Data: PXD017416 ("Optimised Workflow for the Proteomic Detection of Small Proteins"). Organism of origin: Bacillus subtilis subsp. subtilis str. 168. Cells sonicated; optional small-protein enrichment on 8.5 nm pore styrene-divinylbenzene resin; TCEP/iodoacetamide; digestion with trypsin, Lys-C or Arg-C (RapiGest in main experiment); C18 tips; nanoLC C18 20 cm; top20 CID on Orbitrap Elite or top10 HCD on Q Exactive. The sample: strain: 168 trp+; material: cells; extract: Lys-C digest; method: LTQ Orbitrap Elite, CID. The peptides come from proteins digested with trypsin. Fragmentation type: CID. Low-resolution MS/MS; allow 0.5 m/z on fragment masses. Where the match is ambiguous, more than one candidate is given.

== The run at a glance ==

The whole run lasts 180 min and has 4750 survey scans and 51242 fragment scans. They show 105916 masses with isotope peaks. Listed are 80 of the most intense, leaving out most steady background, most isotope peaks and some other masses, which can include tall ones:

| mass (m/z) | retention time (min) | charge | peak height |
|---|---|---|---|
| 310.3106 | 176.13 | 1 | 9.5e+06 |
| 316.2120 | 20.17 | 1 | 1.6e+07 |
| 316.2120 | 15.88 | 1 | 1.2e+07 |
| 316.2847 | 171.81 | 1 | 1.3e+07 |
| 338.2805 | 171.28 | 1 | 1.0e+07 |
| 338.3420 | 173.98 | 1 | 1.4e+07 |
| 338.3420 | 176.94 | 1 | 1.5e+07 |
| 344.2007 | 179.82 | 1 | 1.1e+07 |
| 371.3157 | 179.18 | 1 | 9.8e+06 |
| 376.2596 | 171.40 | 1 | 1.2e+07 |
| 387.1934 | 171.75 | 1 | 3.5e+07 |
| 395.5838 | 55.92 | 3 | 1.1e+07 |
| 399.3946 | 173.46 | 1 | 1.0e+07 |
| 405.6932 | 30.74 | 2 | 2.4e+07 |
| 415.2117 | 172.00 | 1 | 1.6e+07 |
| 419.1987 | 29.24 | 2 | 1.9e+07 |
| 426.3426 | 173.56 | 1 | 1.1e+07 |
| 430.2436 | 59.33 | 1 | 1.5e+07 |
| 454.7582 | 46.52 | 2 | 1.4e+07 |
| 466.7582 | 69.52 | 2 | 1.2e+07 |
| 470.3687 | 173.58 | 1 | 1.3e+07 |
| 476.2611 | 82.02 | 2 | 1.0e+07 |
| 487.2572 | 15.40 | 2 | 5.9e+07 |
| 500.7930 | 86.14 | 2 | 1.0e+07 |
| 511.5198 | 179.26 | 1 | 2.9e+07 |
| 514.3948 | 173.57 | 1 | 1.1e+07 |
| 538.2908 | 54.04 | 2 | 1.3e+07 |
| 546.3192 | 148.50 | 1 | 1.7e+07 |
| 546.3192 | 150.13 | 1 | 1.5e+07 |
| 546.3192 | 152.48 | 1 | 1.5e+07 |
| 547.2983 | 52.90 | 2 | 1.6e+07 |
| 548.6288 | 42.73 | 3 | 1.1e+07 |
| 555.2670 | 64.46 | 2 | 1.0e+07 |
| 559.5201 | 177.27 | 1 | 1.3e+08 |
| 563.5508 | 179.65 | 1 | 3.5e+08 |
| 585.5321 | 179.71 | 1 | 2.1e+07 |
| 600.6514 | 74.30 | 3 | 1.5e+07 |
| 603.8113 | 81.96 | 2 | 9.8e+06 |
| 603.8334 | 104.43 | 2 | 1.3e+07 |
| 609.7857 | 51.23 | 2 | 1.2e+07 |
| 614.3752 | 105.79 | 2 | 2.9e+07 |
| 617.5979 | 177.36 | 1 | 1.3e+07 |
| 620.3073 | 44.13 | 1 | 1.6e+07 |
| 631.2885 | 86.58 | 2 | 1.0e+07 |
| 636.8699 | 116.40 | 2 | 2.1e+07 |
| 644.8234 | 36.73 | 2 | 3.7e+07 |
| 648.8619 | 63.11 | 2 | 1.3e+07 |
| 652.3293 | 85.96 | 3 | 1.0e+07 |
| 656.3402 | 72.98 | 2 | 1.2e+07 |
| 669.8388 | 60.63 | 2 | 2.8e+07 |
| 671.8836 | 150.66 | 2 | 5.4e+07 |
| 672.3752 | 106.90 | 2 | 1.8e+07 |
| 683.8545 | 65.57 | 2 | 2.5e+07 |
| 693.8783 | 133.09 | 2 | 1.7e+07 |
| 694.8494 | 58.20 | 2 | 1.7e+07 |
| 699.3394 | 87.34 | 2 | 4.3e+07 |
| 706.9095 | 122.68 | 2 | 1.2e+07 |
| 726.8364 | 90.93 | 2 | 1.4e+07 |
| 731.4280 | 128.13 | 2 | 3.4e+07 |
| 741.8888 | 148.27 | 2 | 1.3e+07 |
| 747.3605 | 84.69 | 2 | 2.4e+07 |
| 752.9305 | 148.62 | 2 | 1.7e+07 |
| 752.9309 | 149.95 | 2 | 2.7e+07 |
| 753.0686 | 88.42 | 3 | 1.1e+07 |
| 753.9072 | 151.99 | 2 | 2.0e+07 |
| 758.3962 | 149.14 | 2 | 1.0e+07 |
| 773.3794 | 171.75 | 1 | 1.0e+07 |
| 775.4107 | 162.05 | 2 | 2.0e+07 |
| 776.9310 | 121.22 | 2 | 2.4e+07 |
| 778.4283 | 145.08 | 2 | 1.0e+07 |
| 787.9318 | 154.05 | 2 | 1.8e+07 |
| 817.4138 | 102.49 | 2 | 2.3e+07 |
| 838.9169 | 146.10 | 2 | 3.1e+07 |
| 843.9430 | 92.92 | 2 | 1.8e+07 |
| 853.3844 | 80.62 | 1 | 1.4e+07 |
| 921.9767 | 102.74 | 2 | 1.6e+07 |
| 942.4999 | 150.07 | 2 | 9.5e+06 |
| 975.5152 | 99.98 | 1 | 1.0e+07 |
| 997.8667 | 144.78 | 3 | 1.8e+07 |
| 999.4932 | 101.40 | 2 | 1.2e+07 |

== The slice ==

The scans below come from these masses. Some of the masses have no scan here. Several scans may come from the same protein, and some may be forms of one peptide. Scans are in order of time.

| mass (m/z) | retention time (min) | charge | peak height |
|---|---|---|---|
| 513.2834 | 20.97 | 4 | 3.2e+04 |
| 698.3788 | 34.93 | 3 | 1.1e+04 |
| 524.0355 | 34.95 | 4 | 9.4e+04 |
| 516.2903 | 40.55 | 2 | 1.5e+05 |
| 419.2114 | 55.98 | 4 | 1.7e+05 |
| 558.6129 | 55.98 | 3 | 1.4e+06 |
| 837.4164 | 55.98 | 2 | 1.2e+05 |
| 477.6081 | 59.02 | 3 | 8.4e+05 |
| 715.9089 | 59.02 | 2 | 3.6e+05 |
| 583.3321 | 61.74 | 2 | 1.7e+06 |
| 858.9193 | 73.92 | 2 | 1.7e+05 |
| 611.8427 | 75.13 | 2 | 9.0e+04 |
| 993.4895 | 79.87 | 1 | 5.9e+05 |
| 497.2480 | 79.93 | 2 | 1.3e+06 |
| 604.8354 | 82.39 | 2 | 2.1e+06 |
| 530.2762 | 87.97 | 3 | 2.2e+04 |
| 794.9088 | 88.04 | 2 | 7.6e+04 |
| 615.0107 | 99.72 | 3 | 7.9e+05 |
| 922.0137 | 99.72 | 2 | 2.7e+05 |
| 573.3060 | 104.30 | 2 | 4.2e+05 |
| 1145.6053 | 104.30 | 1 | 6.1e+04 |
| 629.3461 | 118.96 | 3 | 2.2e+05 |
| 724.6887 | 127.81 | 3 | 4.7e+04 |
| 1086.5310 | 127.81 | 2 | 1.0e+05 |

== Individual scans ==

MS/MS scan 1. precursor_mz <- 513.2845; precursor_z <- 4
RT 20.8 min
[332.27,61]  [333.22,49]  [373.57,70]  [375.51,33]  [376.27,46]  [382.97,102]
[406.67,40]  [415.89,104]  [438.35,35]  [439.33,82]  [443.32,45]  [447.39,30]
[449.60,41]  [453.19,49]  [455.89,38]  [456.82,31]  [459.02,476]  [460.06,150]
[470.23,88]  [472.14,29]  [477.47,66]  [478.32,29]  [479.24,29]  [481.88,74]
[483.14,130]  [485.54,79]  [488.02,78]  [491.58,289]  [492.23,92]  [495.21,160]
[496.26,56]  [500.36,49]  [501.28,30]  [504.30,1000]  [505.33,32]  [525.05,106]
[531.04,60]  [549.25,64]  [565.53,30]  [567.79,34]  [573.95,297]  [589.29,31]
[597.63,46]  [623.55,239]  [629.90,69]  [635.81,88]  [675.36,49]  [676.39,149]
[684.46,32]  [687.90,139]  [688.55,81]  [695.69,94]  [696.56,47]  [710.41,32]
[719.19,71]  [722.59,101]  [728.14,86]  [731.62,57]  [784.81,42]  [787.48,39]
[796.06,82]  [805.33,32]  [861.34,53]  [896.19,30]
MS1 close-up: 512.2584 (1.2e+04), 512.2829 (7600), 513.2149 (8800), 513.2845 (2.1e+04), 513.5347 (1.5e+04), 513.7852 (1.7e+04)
Putative peptide: NRVILSHRAVVESEQANK (confidence 0.99)
Source protein: Small ribosomal subunit protein bS1 homolog (ypfD, P38494)
Peak labels:
[332.27,61][?]  [333.22,49][?]  [373.57,70][?]  [375.51,33][?]  [376.27,46][?]  [382.97,102][b10+++]
[406.67,40][?]  [415.89,104][b11+++]  [438.35,35][?]  [439.33,82][?]  [443.32,45][?]  [447.39,30][?]
[449.60,41][?]  [453.19,49][?]  [455.89,38][?]  [456.82,31][?]  [459.02,476][b12+++]  [460.06,150][?]
[470.23,88][?]  [472.14,29][?]  [477.47,66][?]  [478.32,29][?]  [479.24,29][?]  [481.88,74][?]
[483.14,130][b4+]  [485.54,79][?]  [488.02,78][?]  [491.58,289][?]  [492.23,92][?]  [495.21,160][?]
[496.26,56][?]  [500.36,49][?]  [501.28,30][?]  [504.30,1000][?]  [505.33,32][?]  [525.05,106][?]
[531.04,60][?]  [549.25,64][?]  [565.53,30][?]  [567.79,34][?]  [573.95,297][b10++]  [589.29,31][y5+]
[597.63,46][?]  [623.55,239][b11++]  [629.90,69][?]  [635.81,88][?]  [675.36,49][?]  [676.39,149][y6+]
[684.46,32][?]  [687.90,139][b12++]  [688.55,81][?]  [695.69,94][?]  [696.56,47][?]  [710.41,32][?]
[719.19,71][?]  [722.59,101][?]  [728.14,86][y13++]  [731.62,57][?]  [784.81,42][?]  [787.48,39][?]
[796.06,82][b14++]  [805.33,32][y7+]  [861.34,53][?]  [896.19,30][?]

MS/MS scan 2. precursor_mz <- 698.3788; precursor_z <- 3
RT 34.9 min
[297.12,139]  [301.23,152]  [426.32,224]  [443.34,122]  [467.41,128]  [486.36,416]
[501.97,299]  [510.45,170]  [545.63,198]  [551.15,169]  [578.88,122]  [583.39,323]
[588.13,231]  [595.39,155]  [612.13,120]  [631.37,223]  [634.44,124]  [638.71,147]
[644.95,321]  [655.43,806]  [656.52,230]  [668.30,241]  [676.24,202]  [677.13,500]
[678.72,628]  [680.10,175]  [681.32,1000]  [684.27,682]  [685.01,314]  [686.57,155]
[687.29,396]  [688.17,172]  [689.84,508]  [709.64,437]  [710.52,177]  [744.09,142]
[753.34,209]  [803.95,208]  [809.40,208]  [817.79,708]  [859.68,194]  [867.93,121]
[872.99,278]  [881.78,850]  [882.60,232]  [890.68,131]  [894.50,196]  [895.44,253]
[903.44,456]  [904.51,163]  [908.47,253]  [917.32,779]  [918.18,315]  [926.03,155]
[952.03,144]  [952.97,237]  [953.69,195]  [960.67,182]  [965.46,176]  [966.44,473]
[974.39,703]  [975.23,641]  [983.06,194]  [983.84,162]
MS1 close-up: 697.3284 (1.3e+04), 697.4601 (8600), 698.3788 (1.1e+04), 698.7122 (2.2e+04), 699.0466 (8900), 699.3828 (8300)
Relative to scan 1, this peptide measures about 43.01 Da heavier. The peaks in common include scan 1's y6+. Shifted by that mass, divided by the ion's charge: scan 1's b10++ to 595.39, b11++ to 644.95, b12++ to 709.64, b14++ to 817.79.
Putative peptide: [+43.0058]-NRVILSHRAVVESEQANK (confidence 0.75); else other (confidence 0.25)
Source protein: Small ribosomal subunit protein bS1 homolog (ypfD, P38494), if the peptide is right
Peak labels:
[297.12,139][b2-NH3+]  [301.23,152][?]  [426.32,224][?]  [443.34,122][?]  [467.41,128][?]  [486.36,416][?]
[501.97,299][?]  [510.45,170][b8++]  [545.63,198][b14+++ or b9++]  [551.15,169][?]  [578.88,122][?]  [583.39,323][?]
[588.13,231][?]  [595.39,155][b10++]  [612.13,120][?]  [631.37,223][?]  [634.44,124][?]  [638.71,147][?]
[644.95,321][b11++]  [655.43,806][?]  [656.52,230][?]  [668.30,241][?]  [676.24,202][y6+]  [677.13,500][?]
[678.72,628][?]  [680.10,175][?]  [681.32,1000][?]  [684.27,682][y12++]  [685.01,314][?]  [686.57,155][?]
[687.29,396][?]  [688.17,172][?]  [689.84,508][?]  [709.64,437][b12++]  [710.52,177][?]  [744.09,142][b13-H2O++]
[753.34,209][?]  [803.95,208][?]  [809.40,208][?]  [817.79,708][b14++]  [859.68,194][?]  [867.93,121][?]
[872.99,278][?]  [881.78,850][b15++]  [882.60,232][?]  [890.68,131][y16++]  [894.50,196][?]  [895.44,253][?]
[903.44,456][?]  [904.51,163][?]  [908.47,253][?]  [917.32,779][b16++]  [918.18,315][?]  [926.03,155][?]
[952.03,144][?]  [952.97,237][?]  [953.69,195][?]  [960.67,182][?]  [965.46,176][?]  [966.44,473][?]
[974.39,703][b17++]  [975.23,641][?]  [983.06,194][?]  [983.84,162][?]

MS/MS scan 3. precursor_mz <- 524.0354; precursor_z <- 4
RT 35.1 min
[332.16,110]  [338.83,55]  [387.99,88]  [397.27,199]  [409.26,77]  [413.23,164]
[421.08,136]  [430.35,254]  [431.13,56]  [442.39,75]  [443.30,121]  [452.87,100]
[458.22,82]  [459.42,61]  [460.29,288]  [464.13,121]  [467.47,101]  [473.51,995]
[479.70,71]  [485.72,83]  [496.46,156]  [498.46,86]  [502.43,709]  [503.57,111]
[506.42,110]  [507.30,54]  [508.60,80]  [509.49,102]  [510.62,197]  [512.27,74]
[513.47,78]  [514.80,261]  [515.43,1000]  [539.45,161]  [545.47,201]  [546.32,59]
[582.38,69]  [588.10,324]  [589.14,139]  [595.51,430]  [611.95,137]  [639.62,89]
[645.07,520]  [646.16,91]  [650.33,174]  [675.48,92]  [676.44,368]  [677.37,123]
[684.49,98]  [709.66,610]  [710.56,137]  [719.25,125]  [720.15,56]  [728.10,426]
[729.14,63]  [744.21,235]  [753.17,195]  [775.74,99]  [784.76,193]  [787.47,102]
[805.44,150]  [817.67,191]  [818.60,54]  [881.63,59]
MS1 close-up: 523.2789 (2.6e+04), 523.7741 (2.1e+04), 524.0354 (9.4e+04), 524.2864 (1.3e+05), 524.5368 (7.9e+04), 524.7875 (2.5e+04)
Compared with scan 1, the neutral mass is about 43.00 Da heavier. The peaks in common include scan 1's y6+, y7+ and y13++. Moved by the same mass, divided by the ion's charge: scan 1's b10++ to 595.51, b11++ to 645.07, b12++ to 709.66, b12+++ to 473.51, b14++ to 817.67.
Putative peptide: [+43.0058]-NRVILSHRAVVESEQANK (confidence 0.80); else other (confidence 0.20)
Source protein: Small ribosomal subunit protein bS1 homolog (ypfD, P38494), if the peptide is right
Peak labels:
[332.16,110][y3+]  [338.83,55][y6++]  [387.99,88][?]  [397.27,199][?]  [409.26,77][?]  [413.23,164][b3+]
[421.08,136][?]  [430.35,254][?]  [431.13,56][?]  [442.39,75][?]  [443.30,121][y4-NH3+]  [452.87,100][y8++]
[458.22,82][?]  [459.42,61][?]  [460.29,288][y4+]  [464.13,121][?]  [467.47,101][?]  [473.51,995][b12+++]
[479.70,71][?]  [485.72,83][?]  [496.46,156][?]  [498.46,86][?]  [502.43,709][y9++]  [503.57,111][?]
[506.42,110][?]  [507.30,54][?]  [508.60,80][?]  [509.49,102][?]  [510.62,197][?]  [512.27,74][?]
[513.47,78][?]  [514.80,261][?]  [515.43,1000][?]  [539.45,161][?]  [545.47,201][?]  [546.32,59][?]
[582.38,69][?]  [588.10,324][?]  [589.14,139][?]  [595.51,430][b10++]  [611.95,137][?]  [639.62,89][?]
[645.07,520][b11++]  [646.16,91][?]  [650.33,174][?]  [675.48,92][?]  [676.44,368][y6+]  [677.37,123][y6+ iso1]
[684.49,98][y12++]  [709.66,610][b12++]  [710.56,137][?]  [719.25,125][?]  [720.15,56][?]  [728.10,426][y13++]
[729.14,63][?]  [744.21,235][?]  [753.17,195][b13++]  [775.74,99][?]  [784.76,193][?]  [787.47,102][?]
[805.44,150][y7+]  [817.67,191][b14++]  [818.60,54][?]  [881.63,59][?]

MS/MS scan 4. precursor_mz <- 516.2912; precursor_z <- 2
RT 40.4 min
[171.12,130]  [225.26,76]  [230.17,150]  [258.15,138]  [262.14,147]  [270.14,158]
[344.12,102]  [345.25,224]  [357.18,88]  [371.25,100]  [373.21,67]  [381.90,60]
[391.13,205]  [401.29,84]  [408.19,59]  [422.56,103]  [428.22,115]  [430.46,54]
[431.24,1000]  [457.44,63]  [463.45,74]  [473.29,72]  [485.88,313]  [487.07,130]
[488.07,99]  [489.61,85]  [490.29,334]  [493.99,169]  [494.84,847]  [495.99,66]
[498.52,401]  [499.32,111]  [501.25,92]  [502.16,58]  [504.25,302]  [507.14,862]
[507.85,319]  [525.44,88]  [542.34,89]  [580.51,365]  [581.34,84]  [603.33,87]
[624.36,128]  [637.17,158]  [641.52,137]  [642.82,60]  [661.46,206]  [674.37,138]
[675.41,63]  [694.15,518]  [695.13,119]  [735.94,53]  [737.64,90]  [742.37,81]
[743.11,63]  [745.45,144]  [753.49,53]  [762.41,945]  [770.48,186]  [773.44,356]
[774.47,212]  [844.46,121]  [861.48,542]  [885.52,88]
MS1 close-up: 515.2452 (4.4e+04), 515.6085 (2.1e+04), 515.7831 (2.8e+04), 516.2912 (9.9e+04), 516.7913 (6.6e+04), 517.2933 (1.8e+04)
Putative peptide: GIVTK[+43.0058]VEDK (confidence 0.90)
Source protein: Small ribosomal subunit protein bS1 homolog (ypfD, P38494)
Peak labels:
[171.12,130][b2+]  [225.26,76][?]  [230.17,150][?]  [258.15,138][?]  [262.14,147][y2+]  [270.14,158][b3+]
[344.12,102][?]  [345.25,224][?]  [357.18,88][?]  [371.25,100][b4+]  [373.21,67][y3-H2O+]  [381.90,60][y6++]
[391.13,205][y3+]  [401.29,84][?]  [408.19,59][?]  [422.56,103][?]  [428.22,115][?]  [430.46,54][?]
[431.24,1000][y7++]  [457.44,63][?]  [463.45,74][?]  [473.29,72][y4-NH3+]  [485.88,313][?]  [487.07,130][?]
[488.07,99][?]  [489.61,85][?]  [490.29,334][y4+]  [493.99,169][?]  [494.84,847][?]  [495.99,66][?]
[498.52,401][?]  [499.32,111][?]  [501.25,92][?]  [502.16,58][?]  [504.25,302][?]  [507.14,862][precursor-H2O++]
[507.85,319][?]  [525.44,88][?]  [542.34,89][b5+]  [580.51,365][?]  [581.34,84][?]  [603.33,87][?]
[624.36,128][b6-NH3+]  [637.17,158][?]  [641.52,137][b6+]  [642.82,60][?]  [661.46,206][y5+]  [674.37,138][?]
[675.41,63][?]  [694.15,518][?]  [695.13,119][?]  [735.94,53][?]  [737.64,90][?]  [742.37,81][?]
[743.11,63][?]  [745.45,144][?]  [753.49,53][b7-NH3+]  [762.41,945][y6+]  [770.48,186][b7+]  [773.44,356][?]
[774.47,212][?]  [844.46,121][y7-NH3+]  [861.48,542][y7+]  [885.52,88][b8+]

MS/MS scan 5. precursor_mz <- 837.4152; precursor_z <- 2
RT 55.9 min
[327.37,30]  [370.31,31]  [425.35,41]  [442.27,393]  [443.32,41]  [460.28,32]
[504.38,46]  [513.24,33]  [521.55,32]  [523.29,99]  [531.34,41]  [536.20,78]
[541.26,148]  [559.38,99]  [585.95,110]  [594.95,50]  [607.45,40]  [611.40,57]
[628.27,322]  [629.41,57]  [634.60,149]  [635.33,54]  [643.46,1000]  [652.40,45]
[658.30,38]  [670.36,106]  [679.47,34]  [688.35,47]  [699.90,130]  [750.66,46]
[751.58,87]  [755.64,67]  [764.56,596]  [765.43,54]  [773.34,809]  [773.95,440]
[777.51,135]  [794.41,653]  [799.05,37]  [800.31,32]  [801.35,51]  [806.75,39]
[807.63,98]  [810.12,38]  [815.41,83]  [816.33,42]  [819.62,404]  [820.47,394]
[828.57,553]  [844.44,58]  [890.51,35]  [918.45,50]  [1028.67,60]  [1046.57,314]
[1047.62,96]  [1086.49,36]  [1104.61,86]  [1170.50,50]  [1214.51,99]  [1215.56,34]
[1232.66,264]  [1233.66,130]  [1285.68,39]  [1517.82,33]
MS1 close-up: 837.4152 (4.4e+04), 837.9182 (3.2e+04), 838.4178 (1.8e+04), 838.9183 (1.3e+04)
Putative peptide: RAVDADRAWEDLEK (confidence 0.99)
Source protein: Small ribosomal subunit protein bS1 homolog (ypfD, P38494)
Peak labels:
[327.37,30][b3+]  [370.31,31][?]  [425.35,41][b4-NH3+]  [442.27,393][b4+]  [443.32,41][b4+ iso1]  [460.28,32][?]
[504.38,46][y4+]  [513.24,33][b5+]  [521.55,32][?]  [523.29,99][?]  [531.34,41][?]  [536.20,78][?]
[541.26,148][?]  [559.38,99][?]  [585.95,110][b10++]  [594.95,50][?]  [607.45,40][?]  [611.40,57][b6-NH3+]
[628.27,322][b6+]  [629.41,57][b6+ iso1]  [634.60,149][?]  [635.33,54][?]  [643.46,1000][b11++]  [652.40,45][?]
[658.30,38][?]  [670.36,106][?]  [679.47,34][?]  [688.35,47][?]  [699.90,130][b12++]  [750.66,46][?]
[751.58,87][?]  [755.64,67][?]  [764.56,596][b13++]  [765.43,54][?]  [773.34,809][?]  [773.95,440][?]
[777.51,135][?]  [794.41,653][?]  [799.05,37][?]  [800.31,32][?]  [801.35,51][y6-H2O+]  [806.75,39][?]
[807.63,98][?]  [810.12,38][?]  [815.41,83][?]  [816.33,42][?]  [819.62,404][y6+]  [820.47,394][?]
[828.57,553][precursor-H2O++]  [844.44,58][?]  [890.51,35][y7+]  [918.45,50][?]  [1028.67,60][y8-H2O+]  [1046.57,314][y8+]
[1047.62,96][y8+ iso1]  [1086.49,36][?]  [1104.61,86][?]  [1170.50,50][b10+]  [1214.51,99][?]  [1215.56,34][?]
[1232.66,264][y10+]  [1233.66,130][y10+ iso1]  [1285.68,39][b11+]  [1517.82,33][y13+]

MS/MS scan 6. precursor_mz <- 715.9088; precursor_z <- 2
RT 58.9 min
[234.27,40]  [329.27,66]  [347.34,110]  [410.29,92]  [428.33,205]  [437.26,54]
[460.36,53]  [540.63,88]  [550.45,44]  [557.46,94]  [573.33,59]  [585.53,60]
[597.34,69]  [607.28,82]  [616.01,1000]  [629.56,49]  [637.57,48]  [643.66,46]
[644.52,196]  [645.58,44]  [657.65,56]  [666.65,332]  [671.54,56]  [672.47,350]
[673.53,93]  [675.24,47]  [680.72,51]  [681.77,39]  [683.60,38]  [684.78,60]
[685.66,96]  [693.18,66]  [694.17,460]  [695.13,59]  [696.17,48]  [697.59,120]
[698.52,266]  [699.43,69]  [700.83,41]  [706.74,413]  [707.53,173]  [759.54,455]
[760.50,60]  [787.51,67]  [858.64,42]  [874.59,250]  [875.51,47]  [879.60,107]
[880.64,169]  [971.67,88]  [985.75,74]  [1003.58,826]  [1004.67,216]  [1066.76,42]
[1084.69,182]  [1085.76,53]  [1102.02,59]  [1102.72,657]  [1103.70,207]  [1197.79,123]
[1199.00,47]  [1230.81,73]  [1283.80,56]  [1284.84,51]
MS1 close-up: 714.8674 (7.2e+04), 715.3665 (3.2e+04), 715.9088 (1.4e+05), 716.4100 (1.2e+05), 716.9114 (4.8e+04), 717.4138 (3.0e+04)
Putative peptide: VTKVEDDALILSK (confidence 0.99)
Source protein: Small ribosomal subunit protein bS1 homolog (ypfD, P38494)
Peak labels:
[234.27,40][y2+]  [329.27,66][?]  [347.34,110][y3+]  [410.29,92][b4-H2O+]  [428.33,205][b4+]  [437.26,54][?]
[460.36,53][y4+]  [540.63,88][?]  [550.45,44][?]  [557.46,94][b5+]  [573.33,59][?]  [585.53,60][?]
[597.34,69][?]  [607.28,82][?]  [616.01,1000][y11++]  [629.56,49][?]  [637.57,48][?]  [643.66,46][?]
[644.52,196][y6+]  [645.58,44][y6+ iso1]  [657.65,56][?]  [666.65,332][y12++]  [671.54,56][?]  [672.47,350][b6+]
[673.53,93][b6+ iso1]  [675.24,47][?]  [680.72,51][?]  [681.77,39][?]  [683.60,38][?]  [684.78,60][?]
[685.66,96][?]  [693.18,66][?]  [694.17,460][?]  [695.13,59][?]  [696.17,48][?]  [697.59,120][?]
[698.52,266][?]  [699.43,69][?]  [700.83,41][?]  [706.74,413][precursor-H2O++]  [707.53,173][?]  [759.54,455][y7+]
[760.50,60][y7+ iso1]  [787.51,67][b7+]  [858.64,42][b8+]  [874.59,250][y8+]  [875.51,47][y8+ iso1]  [879.60,107][?]
[880.64,169][?]  [971.67,88][b9+]  [985.75,74][y9-H2O+]  [1003.58,826][y9+]  [1004.67,216][y9+ iso1]  [1066.76,42][b10-H2O+]
[1084.69,182][b10+]  [1085.76,53][?]  [1102.02,59][?]  [1102.72,657][y10+]  [1103.70,207][y10+ iso1]  [1197.79,123][b11+]
[1199.00,47][?]  [1230.81,73][y11+]  [1283.80,56][?]  [1284.84,51][b12+]

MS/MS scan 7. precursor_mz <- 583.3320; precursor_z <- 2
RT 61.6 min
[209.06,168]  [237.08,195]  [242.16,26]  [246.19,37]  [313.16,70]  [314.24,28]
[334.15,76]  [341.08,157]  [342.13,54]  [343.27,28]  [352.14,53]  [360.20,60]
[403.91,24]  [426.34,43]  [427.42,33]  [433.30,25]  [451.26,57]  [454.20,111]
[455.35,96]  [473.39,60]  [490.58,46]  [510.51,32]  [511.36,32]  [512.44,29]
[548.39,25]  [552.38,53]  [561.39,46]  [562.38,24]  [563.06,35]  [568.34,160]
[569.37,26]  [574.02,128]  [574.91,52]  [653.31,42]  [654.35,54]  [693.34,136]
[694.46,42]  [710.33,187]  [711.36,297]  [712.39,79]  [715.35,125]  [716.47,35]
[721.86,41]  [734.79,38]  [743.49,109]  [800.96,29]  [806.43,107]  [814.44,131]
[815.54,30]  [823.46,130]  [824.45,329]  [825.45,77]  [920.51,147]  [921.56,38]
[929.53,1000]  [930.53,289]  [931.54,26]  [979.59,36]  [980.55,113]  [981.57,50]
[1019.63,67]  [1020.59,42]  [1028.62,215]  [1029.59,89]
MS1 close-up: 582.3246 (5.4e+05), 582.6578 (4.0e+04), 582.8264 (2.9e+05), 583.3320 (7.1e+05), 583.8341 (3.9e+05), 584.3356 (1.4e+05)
Putative peptide: HVDVEIINVK (confidence 0.50); else HVDVEILNVK (confidence 0.50)
I/L variants: identical fragment masses.
Source protein: Small ribosomal subunit protein bS1 homolog (ypfD, P38494)
Peak labels, assuming the first:
[209.06,168][a2+]  [237.08,195][b2+]  [242.16,26][?]  [246.19,37][y2+]  [313.16,70][?]  [314.24,28][?]
[334.15,76][b3-H2O+]  [341.08,157][?]  [342.13,54][?]  [343.27,28][?]  [352.14,53][b3+]  [360.20,60][y3+]
[403.91,24][?]  [426.34,43][?]  [427.42,33][?]  [433.30,25][b4-H2O+]  [451.26,57][b4+]  [454.20,111][?]
[455.35,96][?]  [473.39,60][y4+]  [490.58,46][?]  [510.51,32][?]  [511.36,32][?]  [512.44,29][?]
[548.39,25][?]  [552.38,53][?]  [561.39,46][?]  [562.38,24][?]  [563.06,35][?]  [568.34,160][y5-H2O+]
[569.37,26][?]  [574.02,128][?]  [574.91,52][?]  [653.31,42][?]  [654.35,54][?]  [693.34,136][b6+]
[694.46,42][b6+ iso1]  [710.33,187][?]  [711.36,297][?]  [712.39,79][?]  [715.35,125][y6+]  [716.47,35][y6+ iso1]
[721.86,41][?]  [734.79,38][?]  [743.49,109][?]  [800.96,29][?]  [806.43,107][b7+]  [814.44,131][y7+]
[815.54,30][y7+ iso1]  [823.46,130][?]  [824.45,329][?]  [825.45,77][?]  [920.51,147][b8+]  [921.56,38][b8+ iso1]
[929.53,1000][y8+]  [930.53,289][y8+ iso1]  [931.54,26][?]  [979.59,36][?]  [980.55,113][?]  [981.57,50][?]
[1019.63,67][b9+]  [1020.59,42][b9+ iso1]  [1028.62,215][y9+]  [1029.59,89][y9+ iso1]

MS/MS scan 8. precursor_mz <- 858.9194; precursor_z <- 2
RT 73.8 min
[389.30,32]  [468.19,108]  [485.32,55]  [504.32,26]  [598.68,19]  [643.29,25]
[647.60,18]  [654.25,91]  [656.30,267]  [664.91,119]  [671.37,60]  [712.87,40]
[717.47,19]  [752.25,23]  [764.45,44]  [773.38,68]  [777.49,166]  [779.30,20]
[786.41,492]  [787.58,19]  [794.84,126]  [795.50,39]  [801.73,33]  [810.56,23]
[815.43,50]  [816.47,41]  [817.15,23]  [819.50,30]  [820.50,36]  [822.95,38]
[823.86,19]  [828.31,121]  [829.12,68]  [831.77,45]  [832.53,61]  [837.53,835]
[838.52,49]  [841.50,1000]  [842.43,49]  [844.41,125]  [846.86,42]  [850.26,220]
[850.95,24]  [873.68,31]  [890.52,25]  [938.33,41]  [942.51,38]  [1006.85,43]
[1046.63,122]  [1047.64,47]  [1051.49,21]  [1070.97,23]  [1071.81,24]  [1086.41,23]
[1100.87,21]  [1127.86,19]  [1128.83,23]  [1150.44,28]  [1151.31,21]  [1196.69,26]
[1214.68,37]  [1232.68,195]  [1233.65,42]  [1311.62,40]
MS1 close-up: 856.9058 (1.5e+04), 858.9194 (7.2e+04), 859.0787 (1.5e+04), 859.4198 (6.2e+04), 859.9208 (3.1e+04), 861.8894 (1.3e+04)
Putative peptide: [+43.0058]-RAVDADRAWEDLEK (confidence 0.30); else other (confidence 0.70)
Source protein: Small ribosomal subunit protein bS1 homolog (ypfD, P38494), if the peptide is right
Peak labels:
[389.30,32][y3+]  [468.19,108][b4-NH3+]  [485.32,55][b4+]  [504.32,26][y4+]  [598.68,19][?]  [643.29,25][a6+]
[647.60,18][?]  [654.25,91][b6-NH3+]  [656.30,267][?]  [664.91,119][b11++]  [671.37,60][b6+]  [712.87,40][?]
[717.47,19][?]  [752.25,23][?]  [764.45,44][?]  [773.38,68][?]  [777.49,166][?]  [779.30,20][?]
[786.41,492][?]  [787.58,19][?]  [794.84,126][?]  [795.50,39][?]  [801.73,33][?]  [810.56,23][b7-NH3+]
[815.43,50][?]  [816.47,41][?]  [817.15,23][?]  [819.50,30][y6+]  [820.50,36][?]  [822.95,38][?]
[823.86,19][?]  [828.31,121][?]  [829.12,68][?]  [831.77,45][?]  [832.53,61][?]  [837.53,835][?]
[838.52,49][?]  [841.50,1000][?]  [842.43,49][?]  [844.41,125][?]  [846.86,42][?]  [850.26,220][precursor-H2O++]
[850.95,24][?]  [873.68,31][?]  [890.52,25][y7+]  [938.33,41][?]  [942.51,38][?]  [1006.85,43][?]
[1046.63,122][y8+]  [1047.64,47][y8+ iso1]  [1051.49,21][?]  [1070.97,23][?]  [1071.81,24][?]  [1086.41,23][?]
[1100.87,21][?]  [1127.86,19][?]  [1128.83,23][?]  [1150.44,28][?]  [1151.31,21][?]  [1196.69,26][b10-NH3+]
[1214.68,37][y10-H2O+]  [1232.68,195][y10+]  [1233.65,42][y10+ iso1]  [1311.62,40][b11-NH3+]

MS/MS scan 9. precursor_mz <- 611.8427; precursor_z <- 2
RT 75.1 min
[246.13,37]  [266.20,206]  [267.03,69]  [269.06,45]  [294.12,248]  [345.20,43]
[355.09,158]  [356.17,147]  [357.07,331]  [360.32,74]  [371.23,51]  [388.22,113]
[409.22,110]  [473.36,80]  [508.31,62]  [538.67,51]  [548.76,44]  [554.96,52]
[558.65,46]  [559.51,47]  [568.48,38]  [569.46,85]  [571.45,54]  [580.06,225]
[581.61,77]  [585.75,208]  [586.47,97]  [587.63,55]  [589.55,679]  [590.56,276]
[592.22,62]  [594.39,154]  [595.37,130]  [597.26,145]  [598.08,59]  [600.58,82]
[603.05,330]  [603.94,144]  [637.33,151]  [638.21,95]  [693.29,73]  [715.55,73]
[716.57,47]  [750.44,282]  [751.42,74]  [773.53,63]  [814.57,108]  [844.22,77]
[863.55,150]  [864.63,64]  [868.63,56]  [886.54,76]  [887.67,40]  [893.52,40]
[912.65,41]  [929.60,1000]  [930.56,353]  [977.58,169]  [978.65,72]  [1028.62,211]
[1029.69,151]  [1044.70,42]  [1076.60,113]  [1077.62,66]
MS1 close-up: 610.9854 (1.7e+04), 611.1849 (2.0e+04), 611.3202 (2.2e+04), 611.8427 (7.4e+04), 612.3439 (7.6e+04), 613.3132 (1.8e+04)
Putative peptide: [+57.0215]-HVDVEIINVK (confidence 0.35); else [+57.0215]-HVDVEILNVK (confidence 0.35); else H[+57.0215]VDVEIINVK (confidence 0.15)
Source protein: Small ribosomal subunit protein bS1 homolog (ypfD, P38494)
Peak labels, assuming the first:
[246.13,37][y2+]  [266.20,206][a2+]  [267.03,69][?]  [269.06,45][?]  [294.12,248][b2+]  [345.20,43][?]
[355.09,158][?]  [356.17,147][?]  [357.07,331][?]  [360.32,74][y3+]  [371.23,51][?]  [388.22,113][?]
[409.22,110][b3+]  [473.36,80][y4+]  [508.31,62][b4+]  [538.67,51][?]  [548.76,44][?]  [554.96,52][?]
[558.65,46][?]  [559.51,47][?]  [568.48,38][?]  [569.46,85][y5-NH3+]  [571.45,54][?]  [580.06,225][?]
[581.61,77][?]  [585.75,208][?]  [586.47,97][y5+]  [587.63,55][?]  [589.55,679][?]  [590.56,276][?]
[592.22,62][?]  [594.39,154][?]  [595.37,130][?]  [597.26,145][?]  [598.08,59][?]  [600.58,82][?]
[603.05,330][precursor-H2O++]  [603.94,144][?]  [637.33,151][b5+]  [638.21,95][?]  [693.29,73][?]  [715.55,73][y6+]
[716.57,47][?]  [750.44,282][b6+]  [751.42,74][b6+ iso1]  [773.53,63][?]  [814.57,108][y7+]  [844.22,77][?]
[863.55,150][b7+]  [864.63,64][b7+ iso1]  [868.63,56][?]  [886.54,76][?]  [887.67,40][?]  [893.52,40][?]
[912.65,41][?]  [929.60,1000][y8+]  [930.56,353][y8+ iso1]  [977.58,169][b8+]  [978.65,72][b8+ iso1]  [1028.62,211][y9+]
[1029.69,151][y9+ iso1]  [1044.70,42][?]  [1076.60,113][b9+]  [1077.62,66][b9+ iso1]

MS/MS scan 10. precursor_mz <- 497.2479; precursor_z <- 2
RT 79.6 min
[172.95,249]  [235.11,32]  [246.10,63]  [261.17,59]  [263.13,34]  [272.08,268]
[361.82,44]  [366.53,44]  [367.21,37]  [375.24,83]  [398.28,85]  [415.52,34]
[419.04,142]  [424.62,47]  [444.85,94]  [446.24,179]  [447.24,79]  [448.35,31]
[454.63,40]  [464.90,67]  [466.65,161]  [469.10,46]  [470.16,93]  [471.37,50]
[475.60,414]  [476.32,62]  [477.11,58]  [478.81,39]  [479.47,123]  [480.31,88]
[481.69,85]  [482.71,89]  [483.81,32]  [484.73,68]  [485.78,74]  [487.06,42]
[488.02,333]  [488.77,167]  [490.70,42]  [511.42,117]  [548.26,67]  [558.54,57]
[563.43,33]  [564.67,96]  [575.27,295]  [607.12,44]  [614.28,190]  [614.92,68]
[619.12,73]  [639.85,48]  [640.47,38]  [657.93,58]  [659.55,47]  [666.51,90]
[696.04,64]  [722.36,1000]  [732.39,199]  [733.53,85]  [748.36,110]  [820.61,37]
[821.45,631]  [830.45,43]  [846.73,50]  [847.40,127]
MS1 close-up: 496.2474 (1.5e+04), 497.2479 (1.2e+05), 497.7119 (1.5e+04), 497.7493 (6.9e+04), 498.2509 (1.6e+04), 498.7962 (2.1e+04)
Putative peptide: [+43.0058]-EVFEAEVK (confidence 0.90)
Source protein: Small ribosomal subunit protein bS1 homolog (ypfD, P38494)
Peak labels:
[172.95,249][b1+]  [235.11,32][?]  [246.10,63][y2+]  [261.17,59][?]  [263.13,34][?]  [272.08,268][b2+]
[361.82,44][?]  [366.53,44][?]  [367.21,37][?]  [375.24,83][y3+]  [398.28,85][?]  [415.52,34][?]
[419.04,142][b3+]  [424.62,47][?]  [444.85,94][?]  [446.24,179][y4+]  [447.24,79][?]  [448.35,31][?]
[454.63,40][?]  [464.90,67][?]  [466.65,161][?]  [469.10,46][?]  [470.16,93][?]  [471.37,50][?]
[475.60,414][?]  [476.32,62][?]  [477.11,58][?]  [478.81,39][?]  [479.47,123][?]  [480.31,88][?]
[481.69,85][?]  [482.71,89][?]  [483.81,32][?]  [484.73,68][?]  [485.78,74][?]  [487.06,42][?]
[488.02,333][precursor-H2O++]  [488.77,167][?]  [490.70,42][?]  [511.42,117][?]  [548.26,67][b4+]  [558.54,57][?]
[563.43,33][?]  [564.67,96][?]  [575.27,295][y5+]  [607.12,44][?]  [614.28,190][?]  [614.92,68][?]
[619.12,73][?]  [639.85,48][?]  [640.47,38][?]  [657.93,58][?]  [659.55,47][?]  [666.51,90][?]
[696.04,64][?]  [722.36,1000][y6+]  [732.39,199][?]  [733.53,85][?]  [748.36,110][b6+]  [820.61,37][?]
[821.45,631][y7+]  [830.45,43][?]  [846.73,50][?]  [847.40,127][b7+]

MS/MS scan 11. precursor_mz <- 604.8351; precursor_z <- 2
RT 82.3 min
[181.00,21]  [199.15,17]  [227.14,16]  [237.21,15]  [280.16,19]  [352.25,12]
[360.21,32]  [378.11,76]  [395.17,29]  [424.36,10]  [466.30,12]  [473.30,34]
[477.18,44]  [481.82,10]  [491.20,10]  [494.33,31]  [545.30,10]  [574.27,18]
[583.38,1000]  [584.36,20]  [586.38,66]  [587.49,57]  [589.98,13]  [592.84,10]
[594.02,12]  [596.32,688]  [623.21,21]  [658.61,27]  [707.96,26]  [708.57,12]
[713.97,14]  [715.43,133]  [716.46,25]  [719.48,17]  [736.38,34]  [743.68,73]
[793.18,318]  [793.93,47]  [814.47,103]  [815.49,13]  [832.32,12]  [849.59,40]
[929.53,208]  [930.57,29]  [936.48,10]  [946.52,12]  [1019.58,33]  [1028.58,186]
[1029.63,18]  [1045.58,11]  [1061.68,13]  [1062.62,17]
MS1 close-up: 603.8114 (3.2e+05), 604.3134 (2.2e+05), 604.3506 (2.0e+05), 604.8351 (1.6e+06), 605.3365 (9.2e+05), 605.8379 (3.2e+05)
Putative peptide: [+43.0058]-HVDVEIINVK (confidence 0.45); else [+43.0058]-HVDVEILNVK (confidence 0.45)
I/L variants: identical fragment masses.
Source protein: Small ribosomal subunit protein bS1 homolog (ypfD, P38494)
Peak labels, assuming the first:
[181.00,21][b1+]  [199.15,17][?]  [227.14,16][?]  [237.21,15][?]  [280.16,19][?]  [352.25,12][?]
[360.21,32][y3+]  [378.11,76][b3-NH3+]  [395.17,29][b3+]  [424.36,10][?]  [466.30,12][?]  [473.30,34][y4+]
[477.18,44][b4-NH3+]  [481.82,10][?]  [491.20,10][?]  [494.33,31][b4+]  [545.30,10][?]  [574.27,18][?]
[583.38,1000][?]  [584.36,20][?]  [586.38,66][y5+]  [587.49,57][?]  [589.98,13][?]  [592.84,10][?]
[594.02,12][?]  [596.32,688][precursor-H2O++]  [623.21,21][b5+]  [658.61,27][?]  [707.96,26][?]  [708.57,12][?]
[713.97,14][?]  [715.43,133][y6+]  [716.46,25][y6+ iso1]  [719.48,17][?]  [736.38,34][b6+]  [743.68,73][?]
[793.18,318][?]  [793.93,47][?]  [814.47,103][y7+]  [815.49,13][y7+ iso1]  [832.32,12][?]  [849.59,40][b7+]
[929.53,208][y8+]  [930.57,29][y8+ iso1]  [936.48,10][?]  [946.52,12][?]  [1019.58,33][?]  [1028.58,186][y9+]
[1029.63,18][y9+ iso1]  [1045.58,11][?]  [1061.68,13][?]  [1062.62,17][?]

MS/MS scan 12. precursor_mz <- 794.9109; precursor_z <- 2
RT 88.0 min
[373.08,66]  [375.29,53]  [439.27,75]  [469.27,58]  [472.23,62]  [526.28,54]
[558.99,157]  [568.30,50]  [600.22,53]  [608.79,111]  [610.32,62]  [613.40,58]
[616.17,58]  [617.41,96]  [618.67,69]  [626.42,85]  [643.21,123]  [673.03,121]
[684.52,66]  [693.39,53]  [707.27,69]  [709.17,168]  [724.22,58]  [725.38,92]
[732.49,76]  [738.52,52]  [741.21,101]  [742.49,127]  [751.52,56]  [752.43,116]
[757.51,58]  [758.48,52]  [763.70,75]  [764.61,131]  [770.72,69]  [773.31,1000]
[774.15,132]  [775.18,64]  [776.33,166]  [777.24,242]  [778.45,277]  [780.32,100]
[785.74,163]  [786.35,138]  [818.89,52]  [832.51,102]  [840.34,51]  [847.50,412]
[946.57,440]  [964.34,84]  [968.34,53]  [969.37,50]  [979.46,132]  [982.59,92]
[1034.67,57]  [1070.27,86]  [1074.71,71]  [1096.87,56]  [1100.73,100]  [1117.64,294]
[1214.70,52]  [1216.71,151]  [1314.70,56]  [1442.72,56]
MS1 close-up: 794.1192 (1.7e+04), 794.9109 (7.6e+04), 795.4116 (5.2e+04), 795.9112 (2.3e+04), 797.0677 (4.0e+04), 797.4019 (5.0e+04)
Putative peptide: ASDVVK[+43.0058]VDDELDLK (confidence 0.90)
Source protein: Small ribosomal subunit protein bS1 homolog (ypfD, P38494)
Peak labels:
[373.08,66][?]  [375.29,53][y3+]  [439.27,75][?]  [469.27,58][?]  [472.23,62][b5+]  [526.28,54][?]
[558.99,157][?]  [568.30,50][?]  [600.22,53][?]  [608.79,111][?]  [610.32,62][?]  [613.40,58][?]
[616.17,58][?]  [617.41,96][y5+]  [618.67,69][?]  [626.42,85][b6-NH3+]  [643.21,123][?]  [673.03,121][?]
[684.52,66][?]  [693.39,53][?]  [707.27,69][?]  [709.17,168][?]  [724.22,58][?]  [725.38,92][b7-NH3+]
[732.49,76][y6+]  [738.52,52][?]  [741.21,101][?]  [742.49,127][b7+]  [751.52,56][?]  [752.43,116][?]
[757.51,58][?]  [758.48,52][?]  [763.70,75][?]  [764.61,131][?]  [770.72,69][?]  [773.31,1000][?]
[774.15,132][?]  [775.18,64][?]  [776.33,166][?]  [777.24,242][?]  [778.45,277][?]  [780.32,100][?]
[785.74,163][?]  [786.35,138][?]  [818.89,52][?]  [832.51,102][?]  [840.34,51][?]  [847.50,412][y7+]
[946.57,440][y8+]  [964.34,84][?]  [968.34,53][?]  [969.37,50][?]  [979.46,132][?]  [982.59,92][?]
[1034.67,57][?]  [1070.27,86][?]  [1074.71,71][?]  [1096.87,56][?]  [1100.73,100][?]  [1117.64,294][y9+]
[1214.70,52][b11+]  [1216.71,151][y10+]  [1314.70,56][?]  [1442.72,56][b13+]

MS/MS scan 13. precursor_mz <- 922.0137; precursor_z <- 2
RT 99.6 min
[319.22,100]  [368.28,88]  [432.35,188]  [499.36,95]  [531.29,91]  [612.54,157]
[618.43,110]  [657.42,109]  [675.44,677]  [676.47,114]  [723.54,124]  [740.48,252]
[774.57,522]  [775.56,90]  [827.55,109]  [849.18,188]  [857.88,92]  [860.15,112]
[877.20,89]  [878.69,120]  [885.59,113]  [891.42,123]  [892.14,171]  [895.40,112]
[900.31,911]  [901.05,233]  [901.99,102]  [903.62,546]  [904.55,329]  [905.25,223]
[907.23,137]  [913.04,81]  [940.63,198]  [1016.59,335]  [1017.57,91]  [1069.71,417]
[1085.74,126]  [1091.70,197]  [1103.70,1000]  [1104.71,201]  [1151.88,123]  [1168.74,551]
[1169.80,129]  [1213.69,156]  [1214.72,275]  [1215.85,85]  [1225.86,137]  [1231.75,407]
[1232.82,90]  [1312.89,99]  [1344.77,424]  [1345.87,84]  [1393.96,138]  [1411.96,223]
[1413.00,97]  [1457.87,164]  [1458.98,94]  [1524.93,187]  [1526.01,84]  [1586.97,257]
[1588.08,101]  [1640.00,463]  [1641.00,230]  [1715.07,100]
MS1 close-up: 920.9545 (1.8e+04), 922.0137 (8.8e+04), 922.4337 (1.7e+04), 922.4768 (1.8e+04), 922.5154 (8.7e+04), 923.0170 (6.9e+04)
Putative peptide: KQELLQSLEVGSVLDGK (confidence 0.99)
Source protein: Small ribosomal subunit protein bS1 homolog (ypfD, P38494)
Peak labels:
[319.22,100][y3+]  [368.28,88][b3-H2O+]  [432.35,188][y4+]  [499.36,95][b4+]  [531.29,91][y5+]  [612.54,157][b5+]
[618.43,110][y6+]  [657.42,109][y7-H2O+]  [675.44,677][y7+]  [676.47,114][y7+ iso1]  [723.54,124][b6-NH3+]  [740.48,252][b6+]
[774.57,522][y8+]  [775.56,90][y8+ iso1]  [827.55,109][b7+]  [849.18,188][b16++ or y16-H2O++]  [857.88,92][?]  [860.15,112][?]
[877.20,89][?]  [878.69,120][?]  [885.59,113][y9-H2O+]  [891.42,123][?]  [892.14,171][?]  [895.40,112][?]
[900.31,911][?]  [901.05,233][?]  [901.99,102][?]  [903.62,546][y9+]  [904.55,329][y9+ iso1]  [905.25,223][?]
[907.23,137][?]  [913.04,81][precursor-H2O++]  [940.63,198][b8+]  [1016.59,335][y10+]  [1017.57,91][y10+ iso1]  [1069.71,417][b9+]
[1085.74,126][?]  [1091.70,197][?]  [1103.70,1000][y11+]  [1104.71,201][y11+ iso1]  [1151.88,123][?]  [1168.74,551][b10+]
[1169.80,129][b10+ iso1]  [1213.69,156][?]  [1214.72,275][y12-NH3+]  [1215.85,85][y12-NH3+ iso1]  [1225.86,137][b11+]  [1231.75,407][y12+]
[1232.82,90][y12+ iso1]  [1312.89,99][b12+]  [1344.77,424][y13+]  [1345.87,84][y13+ iso1]  [1393.96,138][b13-H2O+]  [1411.96,223][b13+]
[1413.00,97][b13+ iso1]  [1457.87,164][y14+]  [1458.98,94][y14+ iso1]  [1524.93,187][b14+]  [1526.01,84][b14+ iso1]  [1586.97,257][y15+]
[1588.08,101][y15+ iso1]  [1640.00,463][b15+]  [1641.00,230][b15+ iso1]  [1715.07,100][y16+]

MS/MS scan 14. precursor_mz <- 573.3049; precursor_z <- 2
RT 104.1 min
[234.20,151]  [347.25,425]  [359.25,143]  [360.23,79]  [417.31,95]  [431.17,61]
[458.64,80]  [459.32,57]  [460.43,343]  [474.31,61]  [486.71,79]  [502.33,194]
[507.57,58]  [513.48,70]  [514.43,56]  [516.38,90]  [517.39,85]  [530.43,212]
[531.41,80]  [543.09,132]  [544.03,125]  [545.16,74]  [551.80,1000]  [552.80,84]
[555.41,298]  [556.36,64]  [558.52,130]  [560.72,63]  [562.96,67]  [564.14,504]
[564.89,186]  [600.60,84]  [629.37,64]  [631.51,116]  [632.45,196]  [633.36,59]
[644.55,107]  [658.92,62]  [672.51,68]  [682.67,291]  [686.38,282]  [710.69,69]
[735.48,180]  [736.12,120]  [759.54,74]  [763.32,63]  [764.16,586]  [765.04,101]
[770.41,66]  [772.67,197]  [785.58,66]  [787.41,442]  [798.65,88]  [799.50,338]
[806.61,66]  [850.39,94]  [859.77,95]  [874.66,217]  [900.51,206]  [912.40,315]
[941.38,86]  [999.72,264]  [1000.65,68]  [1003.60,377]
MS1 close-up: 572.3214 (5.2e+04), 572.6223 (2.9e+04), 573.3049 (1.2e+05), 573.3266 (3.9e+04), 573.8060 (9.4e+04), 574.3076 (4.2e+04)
Relative to scan 6, the neutral mass is about 285.21 Da lighter. The peaks in common include scan 6's y2+, y3+, y4+, y6+, y7+, y8+ and y9+. Shifted by that mass: that scan's b9+ to 686.38 (b6+ here), b10+ to 799.50 (b7+ here), b12+ to 999.72 (b9+ here).
Putative peptide: [+43.0058]-VEDDALILSK (confidence 0.90)
Source protein: Small ribosomal subunit protein bS1 homolog (ypfD, P38494)
Peak labels:
[234.20,151][y2+]  [347.25,425][y3+]  [359.25,143][a3+]  [360.23,79][?]  [417.31,95][?]  [431.17,61][?]
[458.64,80][?]  [459.32,57][?]  [460.43,343][y4+]  [474.31,61][a4+]  [486.71,79][?]  [502.33,194][b4+ or y9++]
[507.57,58][?]  [513.48,70][?]  [514.43,56][?]  [516.38,90][?]  [517.39,85][?]  [530.43,212][?]
[531.41,80][?]  [543.09,132][?]  [544.03,125][?]  [545.16,74][?]  [551.80,1000][?]  [552.80,84][?]
[555.41,298][?]  [556.36,64][?]  [558.52,130][?]  [560.72,63][?]  [562.96,67][?]  [564.14,504][precursor-H2O++]
[564.89,186][?]  [600.60,84][?]  [629.37,64][?]  [631.51,116][?]  [632.45,196][?]  [633.36,59][?]
[644.55,107][y6+]  [658.92,62][?]  [672.51,68][?]  [682.67,291][?]  [686.38,282][b6+]  [710.69,69][?]
[735.48,180][?]  [736.12,120][?]  [759.54,74][y7+]  [763.32,63][?]  [764.16,586][?]  [765.04,101][?]
[770.41,66][?]  [772.67,197][?]  [785.58,66][?]  [787.41,442][?]  [798.65,88][?]  [799.50,338][b7+]
[806.61,66][?]  [850.39,94][?]  [859.77,95][?]  [874.66,217][y8+]  [900.51,206][?]  [912.40,315][?]
[941.38,86][?]  [999.72,264][b9+]  [1000.65,68][b9+ iso1]  [1003.60,377][y9+]

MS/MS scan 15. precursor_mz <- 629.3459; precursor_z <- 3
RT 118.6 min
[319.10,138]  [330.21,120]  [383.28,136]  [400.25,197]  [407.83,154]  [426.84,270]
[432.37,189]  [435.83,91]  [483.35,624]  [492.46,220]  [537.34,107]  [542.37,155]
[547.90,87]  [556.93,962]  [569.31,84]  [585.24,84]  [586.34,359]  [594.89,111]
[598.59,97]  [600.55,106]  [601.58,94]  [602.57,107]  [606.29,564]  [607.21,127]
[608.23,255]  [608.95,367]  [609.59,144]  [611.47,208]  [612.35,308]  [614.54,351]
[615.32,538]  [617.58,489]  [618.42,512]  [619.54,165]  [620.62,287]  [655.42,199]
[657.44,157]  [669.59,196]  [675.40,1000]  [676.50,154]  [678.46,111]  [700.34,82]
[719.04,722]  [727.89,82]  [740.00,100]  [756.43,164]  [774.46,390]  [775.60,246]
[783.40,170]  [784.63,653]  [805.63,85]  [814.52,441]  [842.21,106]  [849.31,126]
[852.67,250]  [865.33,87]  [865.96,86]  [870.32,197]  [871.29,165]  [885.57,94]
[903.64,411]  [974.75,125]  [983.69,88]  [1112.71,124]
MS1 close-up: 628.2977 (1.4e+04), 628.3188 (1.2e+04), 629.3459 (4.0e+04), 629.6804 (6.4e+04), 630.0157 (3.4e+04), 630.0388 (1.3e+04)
Putative peptide: [+43.0058]-KQELLQSLEVGSVLDGK (confidence 0.45); else K[+43.0058]QELLQSLEVGSVLDGK (confidence 0.25); else other (confidence 0.30)
The doubt is over which residue is modified.
Source protein: Small ribosomal subunit protein bS1 homolog (ypfD, P38494), if the peptide is right
Peak labels, assuming the first:
[319.10,138][y3+]  [330.21,120][?]  [383.28,136][?]  [400.25,197][?]  [407.83,154][?]  [426.84,270][?]
[432.37,189][y4+]  [435.83,91][b7++]  [483.35,624][b8-H2O++]  [492.46,220][b8++]  [537.34,107][?]  [542.37,155][b4+]
[547.90,87][b9-H2O++]  [556.93,962][b9++]  [569.31,84][?]  [585.24,84][?]  [586.34,359][?]  [594.89,111][?]
[598.59,97][?]  [600.55,106][?]  [601.58,94][?]  [602.57,107][?]  [606.29,564][b10++]  [607.21,127][?]
[608.23,255][?]  [608.95,367][?]  [609.59,144][?]  [611.47,208][?]  [612.35,308][?]  [614.54,351][?]
[615.32,538][?]  [617.58,489][?]  [618.42,512][y6+]  [619.54,165][y6+ iso1]  [620.62,287][?]  [655.42,199][b5+]
[657.44,157][?]  [669.59,196][b12-H2O++]  [675.40,1000][y7+]  [676.50,154][y7+ iso1]  [678.46,111][b12++]  [700.34,82][?]
[719.04,722][b13-H2O++]  [727.89,82][b13++]  [740.00,100][?]  [756.43,164][?]  [774.46,390][y8+]  [775.60,246][y8+ iso1]
[783.40,170][b6+]  [784.63,653][b14++]  [805.63,85][?]  [814.52,441][?]  [842.21,106][b15++]  [849.31,126][?]
[852.67,250][?]  [865.33,87][?]  [865.96,86][?]  [870.32,197][?]  [871.29,165][?]  [885.57,94][?]
[903.64,411][y9+]  [974.75,125][?]  [983.69,88][b8+]  [1112.71,124][b9+]

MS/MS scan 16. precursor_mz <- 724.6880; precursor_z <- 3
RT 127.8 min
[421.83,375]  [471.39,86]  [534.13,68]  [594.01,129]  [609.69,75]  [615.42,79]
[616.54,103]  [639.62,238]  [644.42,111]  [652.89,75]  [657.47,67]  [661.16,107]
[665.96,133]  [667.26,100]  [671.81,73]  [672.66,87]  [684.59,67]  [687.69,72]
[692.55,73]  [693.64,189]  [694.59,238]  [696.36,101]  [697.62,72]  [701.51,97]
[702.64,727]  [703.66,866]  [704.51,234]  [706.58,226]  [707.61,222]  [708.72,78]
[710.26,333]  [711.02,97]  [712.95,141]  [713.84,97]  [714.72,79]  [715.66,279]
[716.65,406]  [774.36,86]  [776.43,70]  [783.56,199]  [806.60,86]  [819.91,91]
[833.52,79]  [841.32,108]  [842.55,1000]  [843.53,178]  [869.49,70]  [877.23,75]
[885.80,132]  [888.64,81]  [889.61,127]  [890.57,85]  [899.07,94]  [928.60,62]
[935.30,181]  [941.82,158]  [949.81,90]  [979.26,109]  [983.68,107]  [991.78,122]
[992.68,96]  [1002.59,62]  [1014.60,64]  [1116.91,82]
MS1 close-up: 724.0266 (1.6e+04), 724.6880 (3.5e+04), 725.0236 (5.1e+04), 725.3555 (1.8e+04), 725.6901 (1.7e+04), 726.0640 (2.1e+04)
Putative peptide: [+43.0058]-TEEMNQIDVQVPEVGDVVK (confidence 0.85); else other (confidence 0.15)
Source protein: Small ribosomal subunit protein bS1 homolog (ypfD, P38494)
Peak labels:
[421.83,375][y8++]  [471.39,86][y9++]  [534.13,68][?]  [594.01,129][?]  [609.69,75][?]  [615.42,79][?]
[616.54,103][y6+]  [639.62,238][?]  [644.42,111][?]  [652.89,75][?]  [657.47,67][?]  [661.16,107][?]
[665.96,133][b11++]  [667.26,100][?]  [671.81,73][?]  [672.66,87][?]  [684.59,67][?]  [687.69,72][?]
[692.55,73][?]  [693.64,189][?]  [694.59,238][?]  [696.36,101][?]  [697.62,72][?]  [701.51,97][?]
[702.64,727][?]  [703.66,866][?]  [704.51,234][?]  [706.58,226][?]  [707.61,222][?]  [708.72,78][?]
[710.26,333][?]  [711.02,97][?]  [712.95,141][?]  [713.84,97][?]  [714.72,79][?]  [715.66,279][?]
[716.65,406][?]  [774.36,86][?]  [776.43,70][b6+]  [783.56,199][?]  [806.60,86][?]  [819.91,91][?]
[833.52,79][?]  [841.32,108][?]  [842.55,1000][y8+]  [843.53,178][y8+ iso1]  [869.49,70][?]  [877.23,75][?]
[885.80,132][y16++]  [888.64,81][?]  [889.61,127][b7+]  [890.57,85][b7+ iso1]  [899.07,94][?]  [928.60,62][?]
[935.30,181][?]  [941.82,158][?]  [949.81,90][?]  [979.26,109][?]  [983.68,107][?]  [991.78,122][?]
[992.68,96][?]  [1002.59,62][?]  [1014.60,64][y18++]  [1116.91,82][?]

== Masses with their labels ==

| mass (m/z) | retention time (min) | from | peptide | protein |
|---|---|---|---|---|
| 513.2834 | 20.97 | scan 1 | NRVILSHRAVVESEQANK | ypfD |
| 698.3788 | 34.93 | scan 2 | [+43.0058]-NRVILSHRAVVESEQANK (uncertain) | ypfD, if the peptide is right |
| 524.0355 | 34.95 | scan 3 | [+43.0058]-NRVILSHRAVVESEQANK (uncertain) | ypfD, if the peptide is right |
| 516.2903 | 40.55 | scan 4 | GIVTK[+43.0058]VEDK | ypfD |
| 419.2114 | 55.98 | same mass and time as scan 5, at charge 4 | RAVDADRAWEDLEK | ypfD |
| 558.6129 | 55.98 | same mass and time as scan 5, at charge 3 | RAVDADRAWEDLEK | ypfD |
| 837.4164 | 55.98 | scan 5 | RAVDADRAWEDLEK | ypfD |
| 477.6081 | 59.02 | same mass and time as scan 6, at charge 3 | VTKVEDDALILSK | ypfD |
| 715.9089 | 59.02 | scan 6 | VTKVEDDALILSK | ypfD |
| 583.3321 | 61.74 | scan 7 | HVDVEIINVK (I or L uncertain) | ypfD |
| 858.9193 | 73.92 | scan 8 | [+43.0058]-RAVDADRAWEDLEK (only a guess) | ypfD, if the peptide is right |
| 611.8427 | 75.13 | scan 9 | [+57.0215]-HVDVEIINVK (site uncertain) | ypfD |
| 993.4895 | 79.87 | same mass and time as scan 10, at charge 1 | [+43.0058]-EVFEAEVK | ypfD |
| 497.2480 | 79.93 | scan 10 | [+43.0058]-EVFEAEVK | ypfD |
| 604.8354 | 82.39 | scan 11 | [+43.0058]-HVDVEIINVK (I or L uncertain) | ypfD |
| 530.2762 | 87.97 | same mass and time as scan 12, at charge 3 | ASDVVK[+43.0058]VDDELDLK | ypfD |
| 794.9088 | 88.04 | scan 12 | ASDVVK[+43.0058]VDDELDLK | ypfD |
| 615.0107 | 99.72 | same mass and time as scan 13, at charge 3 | KQELLQSLEVGSVLDGK | ypfD |
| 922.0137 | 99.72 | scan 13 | KQELLQSLEVGSVLDGK | ypfD |
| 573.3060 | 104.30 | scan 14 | [+43.0058]-VEDDALILSK | ypfD |
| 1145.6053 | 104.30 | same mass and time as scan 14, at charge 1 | [+43.0058]-VEDDALILSK | ypfD |
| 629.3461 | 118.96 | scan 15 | [+43.0058]-KQELLQSLEVGSVLDGK (only a guess) | ypfD, if the peptide is right |
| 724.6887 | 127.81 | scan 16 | [+43.0058]-TEEMNQIDVQVPEVGDVVK | ypfD |
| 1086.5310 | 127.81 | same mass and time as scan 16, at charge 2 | [+43.0058]-TEEMNQIDVQVPEVGDVVK | ypfD |

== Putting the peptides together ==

- Scans 1, 4, 5, 6, 7, 9, 10, 11, 12, 13, 14 and 16: 10 peptides of Small ribosomal subunit protein bS1 homolog (ypfD, P38494). These scans cover residues 2-39, 57-97, 103-110 and 160-194 of its 382 residues. Scans 2, 3, 8 and 15 may belong here too.